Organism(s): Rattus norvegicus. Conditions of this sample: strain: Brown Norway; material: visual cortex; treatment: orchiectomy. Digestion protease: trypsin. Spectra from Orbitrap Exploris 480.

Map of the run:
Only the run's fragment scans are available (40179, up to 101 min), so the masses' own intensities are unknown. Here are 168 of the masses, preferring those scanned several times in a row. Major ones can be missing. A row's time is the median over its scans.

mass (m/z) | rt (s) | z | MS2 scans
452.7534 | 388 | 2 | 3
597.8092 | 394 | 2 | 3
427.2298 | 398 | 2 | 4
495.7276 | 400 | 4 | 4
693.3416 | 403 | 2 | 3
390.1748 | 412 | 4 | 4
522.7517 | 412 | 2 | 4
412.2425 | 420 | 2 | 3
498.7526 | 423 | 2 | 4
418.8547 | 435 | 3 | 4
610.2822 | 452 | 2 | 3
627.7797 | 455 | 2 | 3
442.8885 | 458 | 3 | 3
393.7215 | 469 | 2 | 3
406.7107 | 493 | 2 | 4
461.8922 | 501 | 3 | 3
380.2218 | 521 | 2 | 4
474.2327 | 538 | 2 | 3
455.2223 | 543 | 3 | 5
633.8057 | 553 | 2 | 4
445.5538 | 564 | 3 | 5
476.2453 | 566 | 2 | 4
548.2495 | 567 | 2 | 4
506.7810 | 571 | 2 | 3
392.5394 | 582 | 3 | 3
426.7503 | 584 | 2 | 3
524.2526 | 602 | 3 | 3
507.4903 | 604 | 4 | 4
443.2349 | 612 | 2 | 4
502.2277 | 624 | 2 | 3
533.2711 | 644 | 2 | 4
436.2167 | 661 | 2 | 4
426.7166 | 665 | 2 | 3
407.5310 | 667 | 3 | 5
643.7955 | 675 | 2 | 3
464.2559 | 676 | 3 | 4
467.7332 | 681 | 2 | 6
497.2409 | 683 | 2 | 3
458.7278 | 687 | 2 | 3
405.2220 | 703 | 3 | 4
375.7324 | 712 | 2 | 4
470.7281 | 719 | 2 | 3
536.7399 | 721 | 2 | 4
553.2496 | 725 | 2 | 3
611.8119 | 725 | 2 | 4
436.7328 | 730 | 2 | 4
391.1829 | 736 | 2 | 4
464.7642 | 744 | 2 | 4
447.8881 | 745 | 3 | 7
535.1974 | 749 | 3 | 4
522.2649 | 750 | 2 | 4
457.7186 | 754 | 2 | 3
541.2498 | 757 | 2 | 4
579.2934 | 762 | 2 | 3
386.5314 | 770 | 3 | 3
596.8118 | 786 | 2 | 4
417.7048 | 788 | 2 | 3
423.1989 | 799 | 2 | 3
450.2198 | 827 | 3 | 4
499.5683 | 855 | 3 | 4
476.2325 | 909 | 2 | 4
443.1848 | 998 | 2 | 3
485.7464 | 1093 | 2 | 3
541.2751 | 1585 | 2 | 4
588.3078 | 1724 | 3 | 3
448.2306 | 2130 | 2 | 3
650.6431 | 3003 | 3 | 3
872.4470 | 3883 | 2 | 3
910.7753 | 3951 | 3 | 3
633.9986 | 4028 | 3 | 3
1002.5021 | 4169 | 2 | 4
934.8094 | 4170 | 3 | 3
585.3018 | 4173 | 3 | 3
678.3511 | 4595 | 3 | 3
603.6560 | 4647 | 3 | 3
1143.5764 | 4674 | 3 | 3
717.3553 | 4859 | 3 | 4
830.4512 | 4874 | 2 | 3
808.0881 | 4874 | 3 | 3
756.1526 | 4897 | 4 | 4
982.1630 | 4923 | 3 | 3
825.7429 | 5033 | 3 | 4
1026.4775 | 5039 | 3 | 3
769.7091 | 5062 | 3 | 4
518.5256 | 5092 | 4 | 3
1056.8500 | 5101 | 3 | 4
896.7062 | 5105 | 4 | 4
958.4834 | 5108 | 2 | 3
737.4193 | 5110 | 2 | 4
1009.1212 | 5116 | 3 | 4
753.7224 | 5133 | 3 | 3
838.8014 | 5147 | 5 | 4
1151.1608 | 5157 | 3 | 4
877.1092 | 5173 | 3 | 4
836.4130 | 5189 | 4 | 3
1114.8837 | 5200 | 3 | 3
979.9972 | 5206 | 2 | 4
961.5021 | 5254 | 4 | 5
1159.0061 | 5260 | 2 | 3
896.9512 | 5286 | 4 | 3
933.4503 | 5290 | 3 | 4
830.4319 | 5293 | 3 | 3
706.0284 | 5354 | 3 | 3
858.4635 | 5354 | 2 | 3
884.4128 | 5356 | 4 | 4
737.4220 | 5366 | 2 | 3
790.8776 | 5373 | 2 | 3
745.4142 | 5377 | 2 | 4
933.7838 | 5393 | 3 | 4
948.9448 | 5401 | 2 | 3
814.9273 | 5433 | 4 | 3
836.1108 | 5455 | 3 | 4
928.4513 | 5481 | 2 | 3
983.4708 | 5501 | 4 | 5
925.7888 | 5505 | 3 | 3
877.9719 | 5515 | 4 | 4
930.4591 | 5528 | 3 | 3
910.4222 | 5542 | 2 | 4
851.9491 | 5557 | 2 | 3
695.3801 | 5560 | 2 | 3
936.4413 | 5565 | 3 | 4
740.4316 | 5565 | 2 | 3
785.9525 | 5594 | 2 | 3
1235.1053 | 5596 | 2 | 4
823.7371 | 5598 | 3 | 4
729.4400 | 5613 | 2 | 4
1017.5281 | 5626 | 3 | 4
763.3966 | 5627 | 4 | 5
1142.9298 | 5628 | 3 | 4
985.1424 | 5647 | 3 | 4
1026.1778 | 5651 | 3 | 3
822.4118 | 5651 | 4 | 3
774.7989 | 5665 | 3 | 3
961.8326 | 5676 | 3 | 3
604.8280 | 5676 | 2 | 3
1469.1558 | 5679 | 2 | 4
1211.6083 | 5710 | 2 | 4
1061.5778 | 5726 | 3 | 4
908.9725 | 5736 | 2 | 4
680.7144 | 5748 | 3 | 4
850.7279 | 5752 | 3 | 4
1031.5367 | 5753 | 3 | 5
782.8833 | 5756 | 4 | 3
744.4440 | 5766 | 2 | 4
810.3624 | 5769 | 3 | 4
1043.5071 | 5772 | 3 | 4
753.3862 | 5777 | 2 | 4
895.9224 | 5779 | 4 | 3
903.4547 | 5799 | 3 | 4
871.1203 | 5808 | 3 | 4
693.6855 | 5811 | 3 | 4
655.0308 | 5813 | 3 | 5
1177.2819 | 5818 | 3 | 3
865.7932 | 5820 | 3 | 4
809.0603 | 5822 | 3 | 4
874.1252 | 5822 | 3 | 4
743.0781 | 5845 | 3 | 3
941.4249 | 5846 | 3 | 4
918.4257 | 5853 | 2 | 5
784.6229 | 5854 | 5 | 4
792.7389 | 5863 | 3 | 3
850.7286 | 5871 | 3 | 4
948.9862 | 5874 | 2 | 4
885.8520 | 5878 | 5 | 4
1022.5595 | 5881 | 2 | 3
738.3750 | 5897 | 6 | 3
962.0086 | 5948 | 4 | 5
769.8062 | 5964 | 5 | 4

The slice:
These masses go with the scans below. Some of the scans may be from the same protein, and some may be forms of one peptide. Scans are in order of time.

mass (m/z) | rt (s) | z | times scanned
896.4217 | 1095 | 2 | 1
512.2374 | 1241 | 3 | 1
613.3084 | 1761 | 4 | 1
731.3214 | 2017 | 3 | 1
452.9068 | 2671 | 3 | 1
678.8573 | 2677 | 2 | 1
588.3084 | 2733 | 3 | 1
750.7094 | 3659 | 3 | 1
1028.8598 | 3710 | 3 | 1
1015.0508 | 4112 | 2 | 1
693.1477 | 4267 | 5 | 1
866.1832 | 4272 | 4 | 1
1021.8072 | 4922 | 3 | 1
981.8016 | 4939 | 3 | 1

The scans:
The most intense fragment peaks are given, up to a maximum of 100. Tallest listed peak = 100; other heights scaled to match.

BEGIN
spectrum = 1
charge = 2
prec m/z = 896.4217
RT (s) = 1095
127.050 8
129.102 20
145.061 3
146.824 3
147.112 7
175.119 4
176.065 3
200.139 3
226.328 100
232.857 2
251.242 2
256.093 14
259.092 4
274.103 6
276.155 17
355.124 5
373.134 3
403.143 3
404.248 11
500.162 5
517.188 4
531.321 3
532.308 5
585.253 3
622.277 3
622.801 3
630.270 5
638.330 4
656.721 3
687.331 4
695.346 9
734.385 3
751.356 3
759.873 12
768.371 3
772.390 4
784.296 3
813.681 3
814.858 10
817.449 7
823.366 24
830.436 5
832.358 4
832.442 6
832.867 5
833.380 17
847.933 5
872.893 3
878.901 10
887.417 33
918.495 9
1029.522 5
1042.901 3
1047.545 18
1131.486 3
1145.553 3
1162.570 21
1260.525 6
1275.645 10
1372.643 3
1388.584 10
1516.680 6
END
Ion assignments: 147.112 is y(1), 276.155 is y(2), 404.248 is y(3), 532.308 is y(4), 817.449 is y(6), 918.495 is y(7), 1047.545 is y(8), 1162.570 is y(9), 1275.645 is y(10), 638.330 is y(10)(2+), 695.346 is y(11)(2+), 759.873 is y(12)(2+), 145.061 is b(2), 274.103 is b(3), 403.143 is b(4), 517.188 is b(5), 630.270 is b(6), 1131.486 is b(10), 1260.525 is b(11), 1388.584 is b(12), 1516.680 is b(13), 823.366 is b(14)(2+), 129.102 is y(1)-H2O, 1029.522 is y(8)-H2O, 1145.553 is y(9)-NH3, 751.356 is y(12)-NH3(2+), 127.050 is b(2)-H2O, 256.093 is b(3)-H2O, 500.162 is b(5)-NH3, 814.858 is b(14)-NH3(2+), 887.417 is parent-H2O(2+), 259.092 is internal EE, 355.124 is internal EEN-H2O, 373.134 is internal EEN
Peptide call: GSEENLDETREQKEK, probability 99%
From: Alpha-adducin (Add1, Q63028)

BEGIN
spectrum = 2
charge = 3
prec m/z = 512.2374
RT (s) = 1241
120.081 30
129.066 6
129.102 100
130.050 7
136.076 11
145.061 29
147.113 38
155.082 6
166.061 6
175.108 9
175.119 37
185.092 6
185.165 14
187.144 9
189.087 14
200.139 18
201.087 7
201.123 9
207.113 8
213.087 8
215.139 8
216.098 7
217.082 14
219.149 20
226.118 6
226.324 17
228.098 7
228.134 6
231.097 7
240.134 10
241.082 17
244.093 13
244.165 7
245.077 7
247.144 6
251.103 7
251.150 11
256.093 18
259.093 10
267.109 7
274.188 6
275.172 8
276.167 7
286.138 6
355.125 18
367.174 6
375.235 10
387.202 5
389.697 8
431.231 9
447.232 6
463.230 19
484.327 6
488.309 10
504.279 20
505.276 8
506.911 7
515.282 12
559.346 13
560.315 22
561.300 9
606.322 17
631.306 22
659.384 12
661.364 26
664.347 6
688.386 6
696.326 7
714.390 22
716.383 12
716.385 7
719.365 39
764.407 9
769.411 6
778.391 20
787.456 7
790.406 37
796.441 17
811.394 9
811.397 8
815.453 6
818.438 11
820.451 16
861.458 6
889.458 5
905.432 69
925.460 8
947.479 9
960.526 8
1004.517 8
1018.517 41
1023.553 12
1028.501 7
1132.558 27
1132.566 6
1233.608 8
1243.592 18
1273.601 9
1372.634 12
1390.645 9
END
Relative to scan 1, this peptide measures about 257.14 Da lighter. The peaks in common include that scan's b(2) and y(1). Shifted by that mass: scan 1's y(4) to 275.172 (y(2) here), y(6) to 560.315 (y(4) here), y(7) to 661.364 (y(5) here), y(8) to 790.406 (y(6) here), y(9) to 905.432 (y(7) here).
Ion assignments: 147.113 is y(1), 275.172 is y(2), 560.315 is y(4), 661.364 is y(5), 790.406 is y(6), 905.432 is y(7), 1018.517 is y(8), 1132.558 is y(9), 631.306 is y(10)(2+), 1390.645 is y(11), 145.061 is b(2), 129.102 is y(1)-H2O, 1243.592 is y(10)-H2O, 1372.634 is y(11)-H2O, 256.093 is b(3)-H2O
Peptide call: GSEENLDETREQK, probability 99%
From: Alpha-adducin (Add1, Q63028)
Probable second peptide in the scan: HKHIAEVSQEVTR (3+, m/z 511.94): 175.119 is y(1), 276.167 is y(2), 375.235 is y(3), 504.279 is y(4), 716.385 is b(6), 719.365 is y(6), 815.453 is b(7), 818.438 is y(7), 947.479 is y(8)

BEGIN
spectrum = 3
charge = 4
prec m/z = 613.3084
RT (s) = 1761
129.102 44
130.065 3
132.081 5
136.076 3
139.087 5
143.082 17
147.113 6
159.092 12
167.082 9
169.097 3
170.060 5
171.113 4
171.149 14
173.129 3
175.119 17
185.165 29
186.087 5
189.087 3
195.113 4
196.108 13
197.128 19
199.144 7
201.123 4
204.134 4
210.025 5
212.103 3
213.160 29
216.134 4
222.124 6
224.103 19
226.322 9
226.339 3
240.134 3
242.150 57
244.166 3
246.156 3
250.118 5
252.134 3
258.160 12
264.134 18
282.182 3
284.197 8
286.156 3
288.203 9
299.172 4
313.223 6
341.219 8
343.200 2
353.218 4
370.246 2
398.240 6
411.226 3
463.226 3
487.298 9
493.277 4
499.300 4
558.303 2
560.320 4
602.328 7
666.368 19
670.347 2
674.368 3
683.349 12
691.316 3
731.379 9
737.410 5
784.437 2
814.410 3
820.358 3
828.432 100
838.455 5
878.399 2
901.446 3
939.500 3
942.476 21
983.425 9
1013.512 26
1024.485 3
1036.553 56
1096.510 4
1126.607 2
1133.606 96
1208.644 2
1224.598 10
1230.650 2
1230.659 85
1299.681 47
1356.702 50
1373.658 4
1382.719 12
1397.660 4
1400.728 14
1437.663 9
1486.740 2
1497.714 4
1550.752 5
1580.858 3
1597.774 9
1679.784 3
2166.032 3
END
Ion assignments: 175.119 is y(1), 666.368 is y(5), 737.410 is y(6), 838.455 is y(7), 939.500 is y(8), 1036.553 is y(9), 1133.606 is y(10), 1230.659 is y(11), 558.303 is y(10)-H2O(2+), 1299.681 is y(12)-H2O, 1400.728 is y(13)-H2O, 242.150 is internal AAV, 341.219 is internal AAVV
Peptide call: M(ox)N(deam)GDTRAAVVTSPPPTTAPHKER, probability 90%
From: Alpha-adducin (Add1, Q63028)

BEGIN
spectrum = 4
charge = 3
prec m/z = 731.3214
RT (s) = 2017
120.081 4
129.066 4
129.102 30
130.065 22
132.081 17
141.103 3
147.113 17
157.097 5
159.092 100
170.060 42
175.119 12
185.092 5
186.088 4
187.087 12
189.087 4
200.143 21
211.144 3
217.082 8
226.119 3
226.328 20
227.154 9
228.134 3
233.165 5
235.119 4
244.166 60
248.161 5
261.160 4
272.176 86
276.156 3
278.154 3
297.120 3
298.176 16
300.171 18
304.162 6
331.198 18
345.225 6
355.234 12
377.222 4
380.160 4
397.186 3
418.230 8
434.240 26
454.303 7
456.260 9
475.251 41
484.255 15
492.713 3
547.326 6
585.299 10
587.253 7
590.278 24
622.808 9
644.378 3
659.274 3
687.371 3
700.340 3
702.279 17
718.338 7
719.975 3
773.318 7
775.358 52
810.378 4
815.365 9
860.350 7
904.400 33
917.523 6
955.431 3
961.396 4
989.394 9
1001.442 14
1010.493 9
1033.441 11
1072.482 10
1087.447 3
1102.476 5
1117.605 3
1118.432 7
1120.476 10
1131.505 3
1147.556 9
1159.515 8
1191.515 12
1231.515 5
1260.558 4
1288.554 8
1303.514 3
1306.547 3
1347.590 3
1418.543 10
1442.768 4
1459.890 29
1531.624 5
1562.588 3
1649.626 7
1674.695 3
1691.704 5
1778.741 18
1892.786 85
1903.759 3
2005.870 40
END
Ion assignments: 147.113 is y(1), 244.166 is y(2), 331.198 is y(3), 418.230 is y(4), 475.251 is y(5), 590.278 is y(6), 718.338 is y(7), 775.358 is y(8), 904.400 is y(9), 1033.441 is y(10), 1120.476 is y(11), 1191.515 is y(12), 1306.547 is y(13), 1691.704 is y(17), 1778.741 is y(18), 1892.786 is y(19), 2005.870 is y(20), 300.171 is b(2), 1001.442 is b(9), 1072.482 is b(10), 1159.515 is b(11), 1288.554 is b(12), 129.102 is y(1)-H2O, 157.097 is y(3)-H2O(2+), 587.253 is y(12)-H2O(2+), 702.279 is y(14)-H2O(2+), 1674.695 is y(17)-NH3, 397.186 is b(3)-NH3, 492.713 is b(9)-NH3(2+), 272.176 is a(2), 1260.558 is a(12), 185.092 is internal SP, 186.088 is internal GQ, 189.087 is internal SE-CO, 217.082 is internal SE, 228.134 is internal LN, 159.092 is Imm-W
Peptide call: WLNSGRGDDASEEGQN(deam)GSSPK, probability 99%
From: Alpha-adducin (Add1, Q63028)

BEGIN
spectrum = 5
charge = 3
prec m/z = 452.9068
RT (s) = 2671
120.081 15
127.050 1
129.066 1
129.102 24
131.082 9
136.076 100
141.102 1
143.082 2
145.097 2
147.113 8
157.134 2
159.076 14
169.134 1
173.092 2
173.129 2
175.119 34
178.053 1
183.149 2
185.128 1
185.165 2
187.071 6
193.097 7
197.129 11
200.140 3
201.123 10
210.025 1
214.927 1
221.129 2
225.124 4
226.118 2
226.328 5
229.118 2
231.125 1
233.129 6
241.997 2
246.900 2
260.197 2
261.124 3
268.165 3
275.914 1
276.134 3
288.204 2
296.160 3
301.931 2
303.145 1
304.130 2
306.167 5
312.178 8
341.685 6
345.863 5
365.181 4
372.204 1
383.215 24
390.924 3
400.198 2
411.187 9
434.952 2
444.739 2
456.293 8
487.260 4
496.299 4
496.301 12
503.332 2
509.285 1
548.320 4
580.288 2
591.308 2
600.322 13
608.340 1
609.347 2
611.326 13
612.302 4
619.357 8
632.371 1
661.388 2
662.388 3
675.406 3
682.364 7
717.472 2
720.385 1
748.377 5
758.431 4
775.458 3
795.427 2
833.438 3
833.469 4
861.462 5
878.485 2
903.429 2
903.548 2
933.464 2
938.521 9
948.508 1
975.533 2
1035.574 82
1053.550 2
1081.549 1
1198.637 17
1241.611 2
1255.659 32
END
Ion assignments: 175.119 is y(1), 288.204 is y(2), 456.293 is y(4), 619.357 is y(5), 775.458 is y(6), 938.521 is y(7), 1035.574 is y(8), 345.863 is y(8)(3+), 1198.637 is y(9), 1255.659 is y(10), 159.076 is b(2), 758.431 is y(6)-NH3, 591.308 is y(9)-NH3(2+), 304.130 is b(3)-H2O, 131.082 is a(2), 157.134 is internal AL-CO, 185.128 is internal AL, 233.129 is internal YP-CO, 261.124 is internal YP, 580.288 is internal YPYR, 748.377 is internal PYRYPA, 136.076 is Imm-Y
Peptide call: TGYPYRYPALR, probability 99%
From: Alpha-adducin (Add1, Q63028)

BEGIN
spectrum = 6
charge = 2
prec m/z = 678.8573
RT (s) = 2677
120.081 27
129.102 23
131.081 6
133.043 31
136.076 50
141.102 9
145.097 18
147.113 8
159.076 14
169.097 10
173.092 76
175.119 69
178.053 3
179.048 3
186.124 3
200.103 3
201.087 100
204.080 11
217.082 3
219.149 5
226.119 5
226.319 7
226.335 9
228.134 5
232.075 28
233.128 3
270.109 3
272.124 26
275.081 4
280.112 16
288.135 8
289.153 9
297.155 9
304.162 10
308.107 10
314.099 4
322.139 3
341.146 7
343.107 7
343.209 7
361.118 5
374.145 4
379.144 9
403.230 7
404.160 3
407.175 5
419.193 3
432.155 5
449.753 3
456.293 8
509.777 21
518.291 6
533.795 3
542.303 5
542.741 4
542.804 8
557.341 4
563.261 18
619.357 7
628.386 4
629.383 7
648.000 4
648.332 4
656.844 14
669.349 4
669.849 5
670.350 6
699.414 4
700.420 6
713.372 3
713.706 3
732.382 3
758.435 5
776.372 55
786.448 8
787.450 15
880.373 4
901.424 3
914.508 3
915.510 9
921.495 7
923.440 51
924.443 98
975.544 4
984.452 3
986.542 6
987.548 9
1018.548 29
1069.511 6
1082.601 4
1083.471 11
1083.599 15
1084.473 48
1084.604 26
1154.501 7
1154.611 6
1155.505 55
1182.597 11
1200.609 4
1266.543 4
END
Same neutral mass as scan 5, in a different charge state and at about the same time. The peaks in common include that scan's b(2), y(1), y(4) and y(5).
Ion assignments: 175.119 is y(1), 456.293 is y(4), 619.357 is y(5), 518.291 is y(8)(2+), 159.076 is b(2), 322.139 is b(3), 419.193 is b(4), 901.424 is b(7), 1069.511 is b(9), 1182.597 is b(10), 758.435 is y(6)-NH3, 921.495 is y(7)-NH3, 1018.548 is y(8)-NH3, 509.777 is y(8)-NH3(2+), 131.081 is a(2), 669.849 is parent-H2O(2+), 670.350 is parent-NH3(2+), 136.076 is Imm-Y
Peptide call: TGYPYRYPALR, probability 99%
From: Alpha-adducin (Add1, Q63028)
Probable second peptide in the scan: AEAC(cam)FVNC(cam)VER (2+, m/z 677.80): 201.087 is b(2), 272.124 is b(3), 304.162 is y(2), 403.230 is y(3), 432.155 is b(4), 563.261 is y(4), 776.372 is y(6), 923.440 is y(7), 1083.471 is y(8)

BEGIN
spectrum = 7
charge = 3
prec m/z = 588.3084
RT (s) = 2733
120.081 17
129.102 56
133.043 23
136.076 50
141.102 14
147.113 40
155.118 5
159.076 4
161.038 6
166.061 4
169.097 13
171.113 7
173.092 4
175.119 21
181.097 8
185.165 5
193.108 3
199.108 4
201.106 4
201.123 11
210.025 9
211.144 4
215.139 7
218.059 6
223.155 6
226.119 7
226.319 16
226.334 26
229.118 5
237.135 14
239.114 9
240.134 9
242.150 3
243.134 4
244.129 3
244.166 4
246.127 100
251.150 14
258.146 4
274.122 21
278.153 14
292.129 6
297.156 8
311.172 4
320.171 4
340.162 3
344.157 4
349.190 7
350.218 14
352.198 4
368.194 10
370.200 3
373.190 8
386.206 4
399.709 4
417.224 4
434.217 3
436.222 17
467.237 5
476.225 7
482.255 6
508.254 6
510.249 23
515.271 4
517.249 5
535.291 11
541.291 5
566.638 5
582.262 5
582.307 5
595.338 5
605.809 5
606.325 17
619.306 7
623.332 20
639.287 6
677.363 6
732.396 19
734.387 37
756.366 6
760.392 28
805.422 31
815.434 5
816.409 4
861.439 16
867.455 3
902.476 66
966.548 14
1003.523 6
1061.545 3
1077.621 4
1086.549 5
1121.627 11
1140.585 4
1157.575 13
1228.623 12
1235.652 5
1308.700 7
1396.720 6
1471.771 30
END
Ion assignments: 147.113 is y(1), 278.153 is y(2), 349.190 is y(3), 436.222 is y(4), 535.291 is y(5), 606.325 is y(6), 677.363 is y(7), 734.387 is y(8), 805.422 is y(9), 902.476 is y(10), 1003.523 is y(11), 1140.585 is y(12), 274.122 is b(2), 373.190 is b(3), 510.249 is b(4), 623.332 is b(5), 760.392 is b(6), 861.439 is b(7), 515.271 is b(9)(2+), 1086.549 is b(10), 1228.623 is b(12), 129.102 is y(1)-H2O, 1235.652 is y(13)-H2O, 1471.771 is y(15)-H2O, 605.809 is b(12)-H2O(2+), 1396.720 is b(14)-H2O, 133.043 is a(1), 246.127 is a(2), 482.255 is a(4), 595.338 is a(5), 732.396 is a(6), 582.307 is parent-H2O(3+), 141.102 is internal PA-CO, 159.076 is internal SA, 169.097 is internal PA, 171.113 is internal AV, 181.097 is internal TP-H2O, 199.108 is internal TP, 223.155 is internal HI-CO, 226.119 is internal PAG, 237.135 is internal VH, 239.114 is internal HT, 240.134 is internal AVS-H2O, 242.150 is internal AAV, 251.150 is internal HI, 258.146 is internal AVS, 297.156 is internal PAGA, 350.218 is internal IVH, 352.198 is internal IHT, 368.194 is internal PAGAA
Peptide call: C(cam)IVHIHTPAGAAVSAMK, probability 99%
From: Alpha-adducin (Add1, Q63028)

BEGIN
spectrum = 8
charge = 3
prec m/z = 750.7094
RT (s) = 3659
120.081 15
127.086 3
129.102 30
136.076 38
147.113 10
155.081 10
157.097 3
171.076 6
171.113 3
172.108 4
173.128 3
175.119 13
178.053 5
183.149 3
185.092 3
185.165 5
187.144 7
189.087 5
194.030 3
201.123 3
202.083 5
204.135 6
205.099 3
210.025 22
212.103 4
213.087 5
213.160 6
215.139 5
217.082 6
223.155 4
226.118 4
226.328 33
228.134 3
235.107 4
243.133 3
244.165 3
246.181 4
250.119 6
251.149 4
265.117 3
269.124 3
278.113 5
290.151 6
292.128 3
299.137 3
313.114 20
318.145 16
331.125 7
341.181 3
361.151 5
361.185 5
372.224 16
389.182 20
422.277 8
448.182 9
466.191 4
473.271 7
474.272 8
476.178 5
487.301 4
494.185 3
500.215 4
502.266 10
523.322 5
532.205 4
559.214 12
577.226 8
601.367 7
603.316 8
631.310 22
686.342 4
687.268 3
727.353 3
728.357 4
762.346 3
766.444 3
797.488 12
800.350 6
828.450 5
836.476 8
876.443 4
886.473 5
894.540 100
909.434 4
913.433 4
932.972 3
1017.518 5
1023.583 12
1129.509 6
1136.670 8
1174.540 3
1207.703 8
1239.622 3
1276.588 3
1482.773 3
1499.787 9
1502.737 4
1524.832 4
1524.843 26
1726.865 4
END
Ion assignments: 147.113 is y(1), 204.135 is y(2), 372.224 is y(4), 473.271 is y(5), 601.367 is y(6), 797.488 is y(8), 894.540 is y(9), 1023.583 is y(10), 1136.670 is y(11), 1207.703 is y(12), 1524.843 is y(15), 828.450 is y(16)(2+), 1017.518 is y(19)(2+), 217.082 is b(2), 331.125 is b(3), 494.185 is b(4), 129.102 is y(1)-H2O, 228.134 is y(5)-H2O(2+), 313.114 is b(3)-H2O, 476.178 is b(4)-H2O, 577.226 is b(5)-H2O, 189.087 is a(2), 466.191 is a(4), 226.118 is internal PAG, 292.128 is internal GYA, 318.145 is internal PGY, 389.182 is internal PGYA, 422.277 is internal PPVK, 502.266 is internal PGYAL, 523.322 is internal PPVKT, 631.310 is internal PGYALE, 136.076 is Imm-Y
Peptide call: ESNYTMPGYALEPPVKTPAGK, probability 99%
From: Deaminated glutathione amidase (Nit1, Q7TQ94)

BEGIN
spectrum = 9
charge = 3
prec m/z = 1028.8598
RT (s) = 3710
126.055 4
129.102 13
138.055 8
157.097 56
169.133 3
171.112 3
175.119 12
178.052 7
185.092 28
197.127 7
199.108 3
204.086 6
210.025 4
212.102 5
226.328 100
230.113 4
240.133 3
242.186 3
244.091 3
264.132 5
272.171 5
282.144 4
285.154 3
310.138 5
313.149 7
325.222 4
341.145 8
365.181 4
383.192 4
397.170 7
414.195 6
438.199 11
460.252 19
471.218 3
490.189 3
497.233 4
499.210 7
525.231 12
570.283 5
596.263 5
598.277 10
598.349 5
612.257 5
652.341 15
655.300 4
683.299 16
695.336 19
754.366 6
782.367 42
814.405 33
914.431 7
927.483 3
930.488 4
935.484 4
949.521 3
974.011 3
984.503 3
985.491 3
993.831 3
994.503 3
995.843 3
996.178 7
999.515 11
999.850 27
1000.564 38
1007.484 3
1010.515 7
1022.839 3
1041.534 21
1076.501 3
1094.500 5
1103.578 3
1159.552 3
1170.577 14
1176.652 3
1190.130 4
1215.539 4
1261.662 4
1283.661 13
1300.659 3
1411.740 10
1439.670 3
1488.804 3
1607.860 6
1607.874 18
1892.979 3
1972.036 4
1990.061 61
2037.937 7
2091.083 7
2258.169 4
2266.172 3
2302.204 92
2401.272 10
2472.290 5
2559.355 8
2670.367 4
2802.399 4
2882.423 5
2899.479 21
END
Ion assignments: 175.119 is y(1), 460.252 is y(4), 814.405 is y(7), 927.483 is y(8), 984.503 is y(9), 1041.534 is y(10), 1170.577 is y(11), 1283.661 is y(12), 1411.740 is y(13), 1607.874 is y(15), 1892.979 is y(18), 1990.061 is y(19), 2091.083 is y(20), 2302.204 is y(22), 2401.272 is y(23), 2472.290 is y(24), 2559.355 is y(25), 2802.399 is y(27), 2899.479 is y(28), 999.515 is y(29)(3+), 185.092 is b(2), 282.144 is b(3), 397.170 is b(4), 525.231 is b(5), 612.257 is b(6), 683.299 is b(7), 782.367 is b(8), 1094.500 is b(11), 1972.036 is y(19)-H2O, 2670.367 is y(26)-NH3, 2882.423 is y(28)-NH3, 264.132 is b(3)-H2O, 1076.501 is b(11)-H2O, 157.097 is a(2), 497.233 is a(5), 655.300 is a(7), 1022.839 is parent-NH3(3+), 169.133 is internal VP-CO, 171.112 is internal AV, 197.127 is internal VP, 199.108 is internal TP, 212.102 is internal PN, 242.186 is internal KL, 244.091 is internal DQ, 310.138 is internal PPD, 313.149 is internal PNT, 325.222 is internal PVK, 341.145 is internal PDQ, 383.192 is internal TPPS, 438.199 is internal PPDQ, 596.263 is internal PPDQSA, 999.850 is y(29)(3+) isotope
Peptide call: SPPDQSAVPNTPPSTPVKLEGGLPQEPTSR isolated at M+1, probability 99%
From: Alpha-adducin (Add1, Q63028)

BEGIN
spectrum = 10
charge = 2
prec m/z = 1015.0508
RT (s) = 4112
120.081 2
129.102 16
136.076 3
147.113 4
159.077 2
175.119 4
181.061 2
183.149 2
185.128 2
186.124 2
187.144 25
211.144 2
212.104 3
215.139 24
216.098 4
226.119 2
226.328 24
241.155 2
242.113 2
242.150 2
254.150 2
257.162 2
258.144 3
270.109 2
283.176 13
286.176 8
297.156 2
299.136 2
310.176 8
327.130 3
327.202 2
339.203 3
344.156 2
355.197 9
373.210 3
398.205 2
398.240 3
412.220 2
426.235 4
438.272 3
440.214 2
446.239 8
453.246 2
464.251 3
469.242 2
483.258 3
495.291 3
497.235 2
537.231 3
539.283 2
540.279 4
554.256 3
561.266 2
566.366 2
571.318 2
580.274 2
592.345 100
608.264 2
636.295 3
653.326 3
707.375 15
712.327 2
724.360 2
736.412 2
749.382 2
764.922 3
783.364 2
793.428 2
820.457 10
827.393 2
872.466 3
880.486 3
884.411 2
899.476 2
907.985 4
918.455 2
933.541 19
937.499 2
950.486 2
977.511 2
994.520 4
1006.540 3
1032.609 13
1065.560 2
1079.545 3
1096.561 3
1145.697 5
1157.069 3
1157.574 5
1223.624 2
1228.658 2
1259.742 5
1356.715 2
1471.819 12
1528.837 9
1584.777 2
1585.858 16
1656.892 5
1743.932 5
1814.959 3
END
Ion assignments: 147.113 is y(1), 310.176 is y(2), 438.272 is y(3), 495.291 is y(4), 592.345 is y(5), 707.375 is y(6), 820.457 is y(7), 933.541 is y(8), 1032.609 is y(9), 1145.697 is y(10), 1259.742 is y(11), 1471.819 is y(13), 736.412 is y(13)(2+), 1528.837 is y(14), 764.922 is y(14)(2+), 1585.858 is y(15), 793.428 is y(15)(2+), 1656.892 is y(16), 1743.932 is y(17), 872.466 is y(17)(2+), 1814.959 is y(18), 907.985 is y(18)(2+), 215.139 is b(2), 286.176 is b(3), 373.210 is b(4), 884.411 is b(10), 1096.561 is b(12), 129.102 is y(1)-H2O, 899.476 is y(18)-NH3(2+), 355.197 is b(4)-H2O, 426.235 is b(5)-H2O, 483.258 is b(6)-H2O, 540.279 is b(7)-H2O, 1079.545 is b(12)-NH3, 187.144 is a(2), 1006.540 is parent-NH3(2+), 159.077 is internal AS, 185.128 is internal LA, 186.124 is internal GK, 212.104 is internal GGP, 216.098 is internal SAG, 270.109 is internal GPD, 283.176 is internal PGK, 327.130 is internal PDN, 327.202 is internal NLV, 398.205 is internal DPGK, 440.214 is internal PDNL, 446.239 is internal PGKY, 539.283 is internal PDNLV, 136.076 is Imm-Y
Peptide call: TLASAGGPDNLVLLDPGKYK, probability 99%
From: Alpha-adducin (Add1, Q63028)

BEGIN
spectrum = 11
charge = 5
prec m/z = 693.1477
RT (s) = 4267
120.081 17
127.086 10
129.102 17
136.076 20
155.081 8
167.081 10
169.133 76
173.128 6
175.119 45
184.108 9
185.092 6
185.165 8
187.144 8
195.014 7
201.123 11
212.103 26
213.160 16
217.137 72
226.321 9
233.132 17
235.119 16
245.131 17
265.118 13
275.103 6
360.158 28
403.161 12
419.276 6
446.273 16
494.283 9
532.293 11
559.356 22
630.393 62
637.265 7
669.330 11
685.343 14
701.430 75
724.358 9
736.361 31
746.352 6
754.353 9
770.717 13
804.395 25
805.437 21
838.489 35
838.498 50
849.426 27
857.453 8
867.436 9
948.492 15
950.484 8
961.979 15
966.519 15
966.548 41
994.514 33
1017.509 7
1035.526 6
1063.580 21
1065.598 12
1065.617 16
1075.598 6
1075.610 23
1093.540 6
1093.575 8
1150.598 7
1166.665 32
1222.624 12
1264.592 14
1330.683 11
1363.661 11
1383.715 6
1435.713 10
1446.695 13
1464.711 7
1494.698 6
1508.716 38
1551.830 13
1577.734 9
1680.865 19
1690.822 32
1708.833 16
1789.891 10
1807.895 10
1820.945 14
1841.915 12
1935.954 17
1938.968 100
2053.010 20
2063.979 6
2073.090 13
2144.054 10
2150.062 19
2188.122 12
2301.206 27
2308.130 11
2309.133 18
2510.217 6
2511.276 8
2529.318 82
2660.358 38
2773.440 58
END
Ion assignments: 175.119 is y(1), 494.283 is y(3), 1150.598 is y(8), 1841.915 is y(14), 1938.968 is y(15), 2053.010 is y(16), 2150.062 is y(17), 736.361 is y(18)(3+), 2308.130 is y(19), 754.353 is b(6), 867.436 is b(7), 275.103 is b(2)-H2O, 403.161 is b(3)-H2O, 849.426 is b(7)-H2O, 948.492 is b(8)-H2O, 1035.526 is b(9)-H2O, 265.118 is a(2), 120.081 is Imm-F, 136.076 is Imm-Y, 2309.133 is y(19) isotope
Peptide call: EYQPHVIVSTTGPNPFNTLTDRELEEYRR, probability 90%
From: Alpha-adducin (Add1, Q63028)
Probable second peptide in the scan: LMDLLDRHVEDGNVTVQHAALSALR (4+, m/z 694.12): 245.131 is b(2), 360.158 is b(3), 446.273 is y(4), 559.356 is y(5), 630.393 is y(6), 701.430 is y(7), 838.489 is y(8), 857.453 is b(7), 966.548 is y(9), 994.514 is b(8), 1065.617 is y(10), 1093.575 is b(9), 1166.665 is y(11), 1222.624 is b(10), 1508.716 is b(13), 1551.830 is y(15), 1680.865 is y(16), 1708.833 is b(15), 1807.895 is b(16), 1935.954 is b(17), 2073.090 is y(19), 2144.054 is b(19), 2188.122 is y(20), 2301.206 is y(21), 2529.318 is y(23), 2660.358 is y(24)

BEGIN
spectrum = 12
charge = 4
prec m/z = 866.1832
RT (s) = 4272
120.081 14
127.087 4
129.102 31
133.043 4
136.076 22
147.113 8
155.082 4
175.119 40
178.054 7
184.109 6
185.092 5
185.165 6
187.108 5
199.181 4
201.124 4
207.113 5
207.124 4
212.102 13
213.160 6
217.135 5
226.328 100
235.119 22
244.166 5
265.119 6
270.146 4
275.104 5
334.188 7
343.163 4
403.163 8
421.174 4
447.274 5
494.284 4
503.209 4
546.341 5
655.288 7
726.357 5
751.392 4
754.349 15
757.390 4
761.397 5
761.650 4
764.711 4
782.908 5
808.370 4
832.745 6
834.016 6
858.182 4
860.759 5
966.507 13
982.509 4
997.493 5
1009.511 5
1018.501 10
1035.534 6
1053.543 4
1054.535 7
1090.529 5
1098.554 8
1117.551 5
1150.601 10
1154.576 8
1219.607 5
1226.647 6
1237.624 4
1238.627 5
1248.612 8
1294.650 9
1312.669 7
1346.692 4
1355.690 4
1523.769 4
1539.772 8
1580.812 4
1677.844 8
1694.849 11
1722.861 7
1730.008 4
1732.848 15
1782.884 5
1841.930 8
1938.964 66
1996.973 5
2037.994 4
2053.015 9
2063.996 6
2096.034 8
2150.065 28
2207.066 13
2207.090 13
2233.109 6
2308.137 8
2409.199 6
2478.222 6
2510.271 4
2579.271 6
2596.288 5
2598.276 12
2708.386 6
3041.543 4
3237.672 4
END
The same neutral mass as scan 11, in a different charge state and at about the same time. Recurring here: scan 11's y(1), y(3), y(8), y(14), y(15), y(16), y(17) and y(19).
Ion assignments: 175.119 is y(1), 494.284 is y(3), 1150.601 is y(8), 1580.812 is y(12), 1694.849 is y(13), 1841.930 is y(14), 1938.964 is y(15), 2053.015 is y(16), 2150.065 is y(17), 2207.090 is y(18), 2308.137 is y(19), 2409.199 is y(20), 1248.612 is y(21)(2+), 832.745 is y(21)(3+), 2708.386 is y(23), 3041.543 is y(26), 421.174 is b(3), 655.288 is b(5), 754.349 is b(6), 966.507 is b(8), 1053.543 is b(9), 1154.576 is b(10), 1312.669 is b(12), 1523.769 is b(14), 2096.034 is b(19), 1355.690 is b(24)(2+), 1677.844 is y(13)-NH3, 1018.501 is y(16)-NH3(2+), 2478.222 is y(21)-H2O, 275.104 is b(2)-H2O, 403.163 is b(3)-H2O, 1035.534 is b(9)-H2O, 1237.624 is b(11)-H2O, 1238.627 is b(11)-NH3, 1294.650 is b(12)-H2O, 1090.529 is b(20)-NH3(2+), 2579.271 is b(23)-H2O, 1346.692 is b(24)-H2O(2+), 265.119 is a(2), 726.357 is a(6), 127.087 is internal GP-CO, 155.082 is internal GP, 184.109 is internal PN-CO, 185.165 is internal VI-CO, 187.108 is internal VS, 207.124 is internal PH-CO, 212.102 is internal PN, 213.160 is internal VI, 235.119 is internal PH, 334.188 is internal PHV, 447.274 is internal PHVI, 546.341 is internal PHVIV, 120.081 is Imm-F, 136.076 is Imm-Y
Peptide call: EYQPHVIVSTTGPNPFNTLTDRELEEYRR, probability 99%
From: Alpha-adducin (Add1, Q63028)

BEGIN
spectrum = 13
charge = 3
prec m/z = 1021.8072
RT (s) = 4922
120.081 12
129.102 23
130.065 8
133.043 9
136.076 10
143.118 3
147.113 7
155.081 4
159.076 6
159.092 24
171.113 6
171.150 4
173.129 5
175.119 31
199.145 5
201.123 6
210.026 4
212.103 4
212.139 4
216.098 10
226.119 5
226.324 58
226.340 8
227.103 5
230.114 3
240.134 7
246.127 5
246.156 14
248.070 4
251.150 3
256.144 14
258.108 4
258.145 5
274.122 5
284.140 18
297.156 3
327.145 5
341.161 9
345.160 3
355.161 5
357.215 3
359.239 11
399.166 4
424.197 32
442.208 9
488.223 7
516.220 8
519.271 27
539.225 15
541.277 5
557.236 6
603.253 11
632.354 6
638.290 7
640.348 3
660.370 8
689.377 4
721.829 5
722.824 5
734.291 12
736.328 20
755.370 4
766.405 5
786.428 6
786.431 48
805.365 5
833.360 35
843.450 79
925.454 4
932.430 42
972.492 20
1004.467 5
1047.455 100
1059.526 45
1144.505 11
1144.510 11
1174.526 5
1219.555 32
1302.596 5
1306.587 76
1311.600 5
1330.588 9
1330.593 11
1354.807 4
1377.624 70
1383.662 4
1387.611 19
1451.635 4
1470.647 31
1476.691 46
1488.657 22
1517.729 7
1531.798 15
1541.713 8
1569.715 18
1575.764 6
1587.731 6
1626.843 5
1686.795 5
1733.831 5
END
Ion assignments: 175.119 is y(1), 246.156 is y(2), 359.239 is y(3), 519.271 is y(4), 632.354 is y(5), 689.377 is y(6), 786.428 is y(7), 843.450 is y(8), 972.492 is y(9), 1059.526 is y(10), 1219.555 is y(11), 1306.587 is y(12), 1377.624 is y(13), 1476.691 is y(14), 1575.764 is y(15), 1733.831 is y(17), 159.076 is b(2), 516.220 is b(5), 603.253 is b(6), 734.291 is b(7), 833.360 is b(8), 932.430 is b(9), 1047.455 is b(10), 1144.510 is b(11), 1330.588 is b(12), 1387.611 is b(13), 1488.657 is b(14), 1587.731 is b(15), 1686.795 is b(16), 1470.647 is b(14)-H2O, 1569.715 is b(15)-H2O, 488.223 is a(5), 805.365 is a(8), 1302.596 is a(12), 143.118 is internal VA-CO, 155.081 is internal GP, 171.113 is internal VA, 171.150 is internal VV-CO, 173.129 is internal TV-CO, 199.145 is internal VV, 201.123 is internal TV, 212.103 is internal GPG, 240.134 is internal GTV-H2O, 246.127 is internal LC(cam)-CO, 248.070 is internal SC(cam), 256.144 is internal PW-CO, 258.145 is internal GTV, 274.122 is internal LC(cam), 284.140 is internal PW, 341.161 is internal PWG, 345.160 is internal C(cam)LA, 357.215 is internal GTVV, 399.166 is internal DPW, 442.208 is internal PWGT, 541.277 is internal PWGTV, 640.348 is internal PWGTVV, 133.043 is Imm-C(cam), 136.076 is Imm-Y, 159.092 is Imm-W
Peptide call: ASYGHSMVVDPWGTVVASC(cam)SEGPGLC(cam)LAR, probability 99%
From: Deaminated glutathione amidase (Nit1, Q7TQ94)

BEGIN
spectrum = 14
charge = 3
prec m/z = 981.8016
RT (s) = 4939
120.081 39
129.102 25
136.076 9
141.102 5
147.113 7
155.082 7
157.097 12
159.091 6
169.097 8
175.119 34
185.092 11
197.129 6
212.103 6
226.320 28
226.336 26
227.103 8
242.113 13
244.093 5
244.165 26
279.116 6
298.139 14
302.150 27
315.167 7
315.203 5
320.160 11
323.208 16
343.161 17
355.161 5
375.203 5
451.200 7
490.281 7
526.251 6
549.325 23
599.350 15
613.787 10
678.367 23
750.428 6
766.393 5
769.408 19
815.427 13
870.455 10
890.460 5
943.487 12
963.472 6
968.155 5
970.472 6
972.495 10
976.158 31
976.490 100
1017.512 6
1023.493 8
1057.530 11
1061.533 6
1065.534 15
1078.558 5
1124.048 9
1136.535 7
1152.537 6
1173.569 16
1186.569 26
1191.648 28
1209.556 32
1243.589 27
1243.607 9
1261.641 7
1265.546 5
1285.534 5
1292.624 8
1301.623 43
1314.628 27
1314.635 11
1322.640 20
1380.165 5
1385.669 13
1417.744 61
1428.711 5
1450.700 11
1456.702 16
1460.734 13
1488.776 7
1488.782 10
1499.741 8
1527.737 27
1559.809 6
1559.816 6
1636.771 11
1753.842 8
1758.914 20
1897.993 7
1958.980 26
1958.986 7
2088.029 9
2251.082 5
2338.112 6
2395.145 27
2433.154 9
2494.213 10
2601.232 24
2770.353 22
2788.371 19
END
Ion assignments: 175.119 is y(1), 490.281 is y(4), 766.393 is y(6), 1023.493 is y(8), 1152.537 is y(9), 1209.556 is y(10), 1322.640 is y(11), 1450.700 is y(12), 1636.771 is y(13), 1958.980 is y(16), 1124.048 is y(20)(2+), 2433.154 is y(22), 2601.232 is y(24), 1380.165 is y(26)(2+), 185.092 is b(2), 242.113 is b(3), 343.161 is b(4), 1243.589 is y(23)-H2O(2+), 157.097 is a(2), 315.167 is a(4), 244.093 is internal GEG, 323.208 is internal PPK, 355.161 is internal PAGE, 750.428 is internal PPKWQI, 120.081 is Imm-F, 159.091 is Imm-W
Peptide call: SPGTPAGEGSGSPPKWQIGEQEFEALMR, probability 99%
From: Alpha-adducin (Add1, Q63028)
Probable second peptide in the scan: RLSLESEGANEGAAAAPELSALEEAFRR (3+, m/z 982.16): 549.325 is y(4), 599.350 is b(5), 678.367 is y(5), 815.427 is b(7), 943.487 is b(9), 1057.530 is b(10), 1078.558 is y(9), 1186.569 is b(11), 1191.648 is y(10), 1314.628 is b(13), 1385.669 is b(14), 1417.744 is y(12), 1456.702 is b(15), 1488.782 is y(13), 1527.737 is b(16), 1559.816 is y(14), 1753.842 is b(18), 1758.914 is y(17), 2770.353 is b(27), 2788.371 is y(27)

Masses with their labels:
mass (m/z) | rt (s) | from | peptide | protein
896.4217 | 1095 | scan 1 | GSEENLDETREQKEK | Add1
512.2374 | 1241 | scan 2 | GSEENLDETREQK | Add1
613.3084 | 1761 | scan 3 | M(ox)N(deam)GDTRAAVVTSPPPTTAPHKER | Add1
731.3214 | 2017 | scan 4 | WLNSGRGDDASEEGQN(deam)GSSPK | Add1
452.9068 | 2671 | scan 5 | TGYPYRYPALR | Add1
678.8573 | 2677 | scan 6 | TGYPYRYPALR | Add1
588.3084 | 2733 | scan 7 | C(cam)IVHIHTPAGAAVSAMK | Add1
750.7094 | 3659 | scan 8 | ESNYTMPGYALEPPVKTPAGK | Nit1
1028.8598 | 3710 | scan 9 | SPPDQSAVPNTPPSTPVKLEGGLPQEPTSR isolated at M+1 | Add1
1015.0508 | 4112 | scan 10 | TLASAGGPDNLVLLDPGKYK | Add1
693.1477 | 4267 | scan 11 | EYQPHVIVSTTGPNPFNTLTDRELEEYRR | Add1
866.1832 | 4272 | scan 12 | EYQPHVIVSTTGPNPFNTLTDRELEEYRR | Add1
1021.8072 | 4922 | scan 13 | ASYGHSMVVDPWGTVVASC(cam)SEGPGLC(cam)LAR | Nit1
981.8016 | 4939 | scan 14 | SPGTPAGEGSGSPPKWQIGEQEFEALMR | Add1

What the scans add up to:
- Scans 1, 2, 3, 4, 5, 6, 7, 9, 10, 11, 12 and 14: 10 peptides of Alpha-adducin (Add1, Q63028). These scans cover residues 1-23, 236-252, 331-350, 355-382, 391-401, 447-467, 549-577 and 585-629 of its 735 residues.
- Scans 8 and 13: 2 peptides of Deaminated glutathione amidase (Nit1, Q7TQ94). These scans cover residues 178-198 and 268-296 of its 327 residues.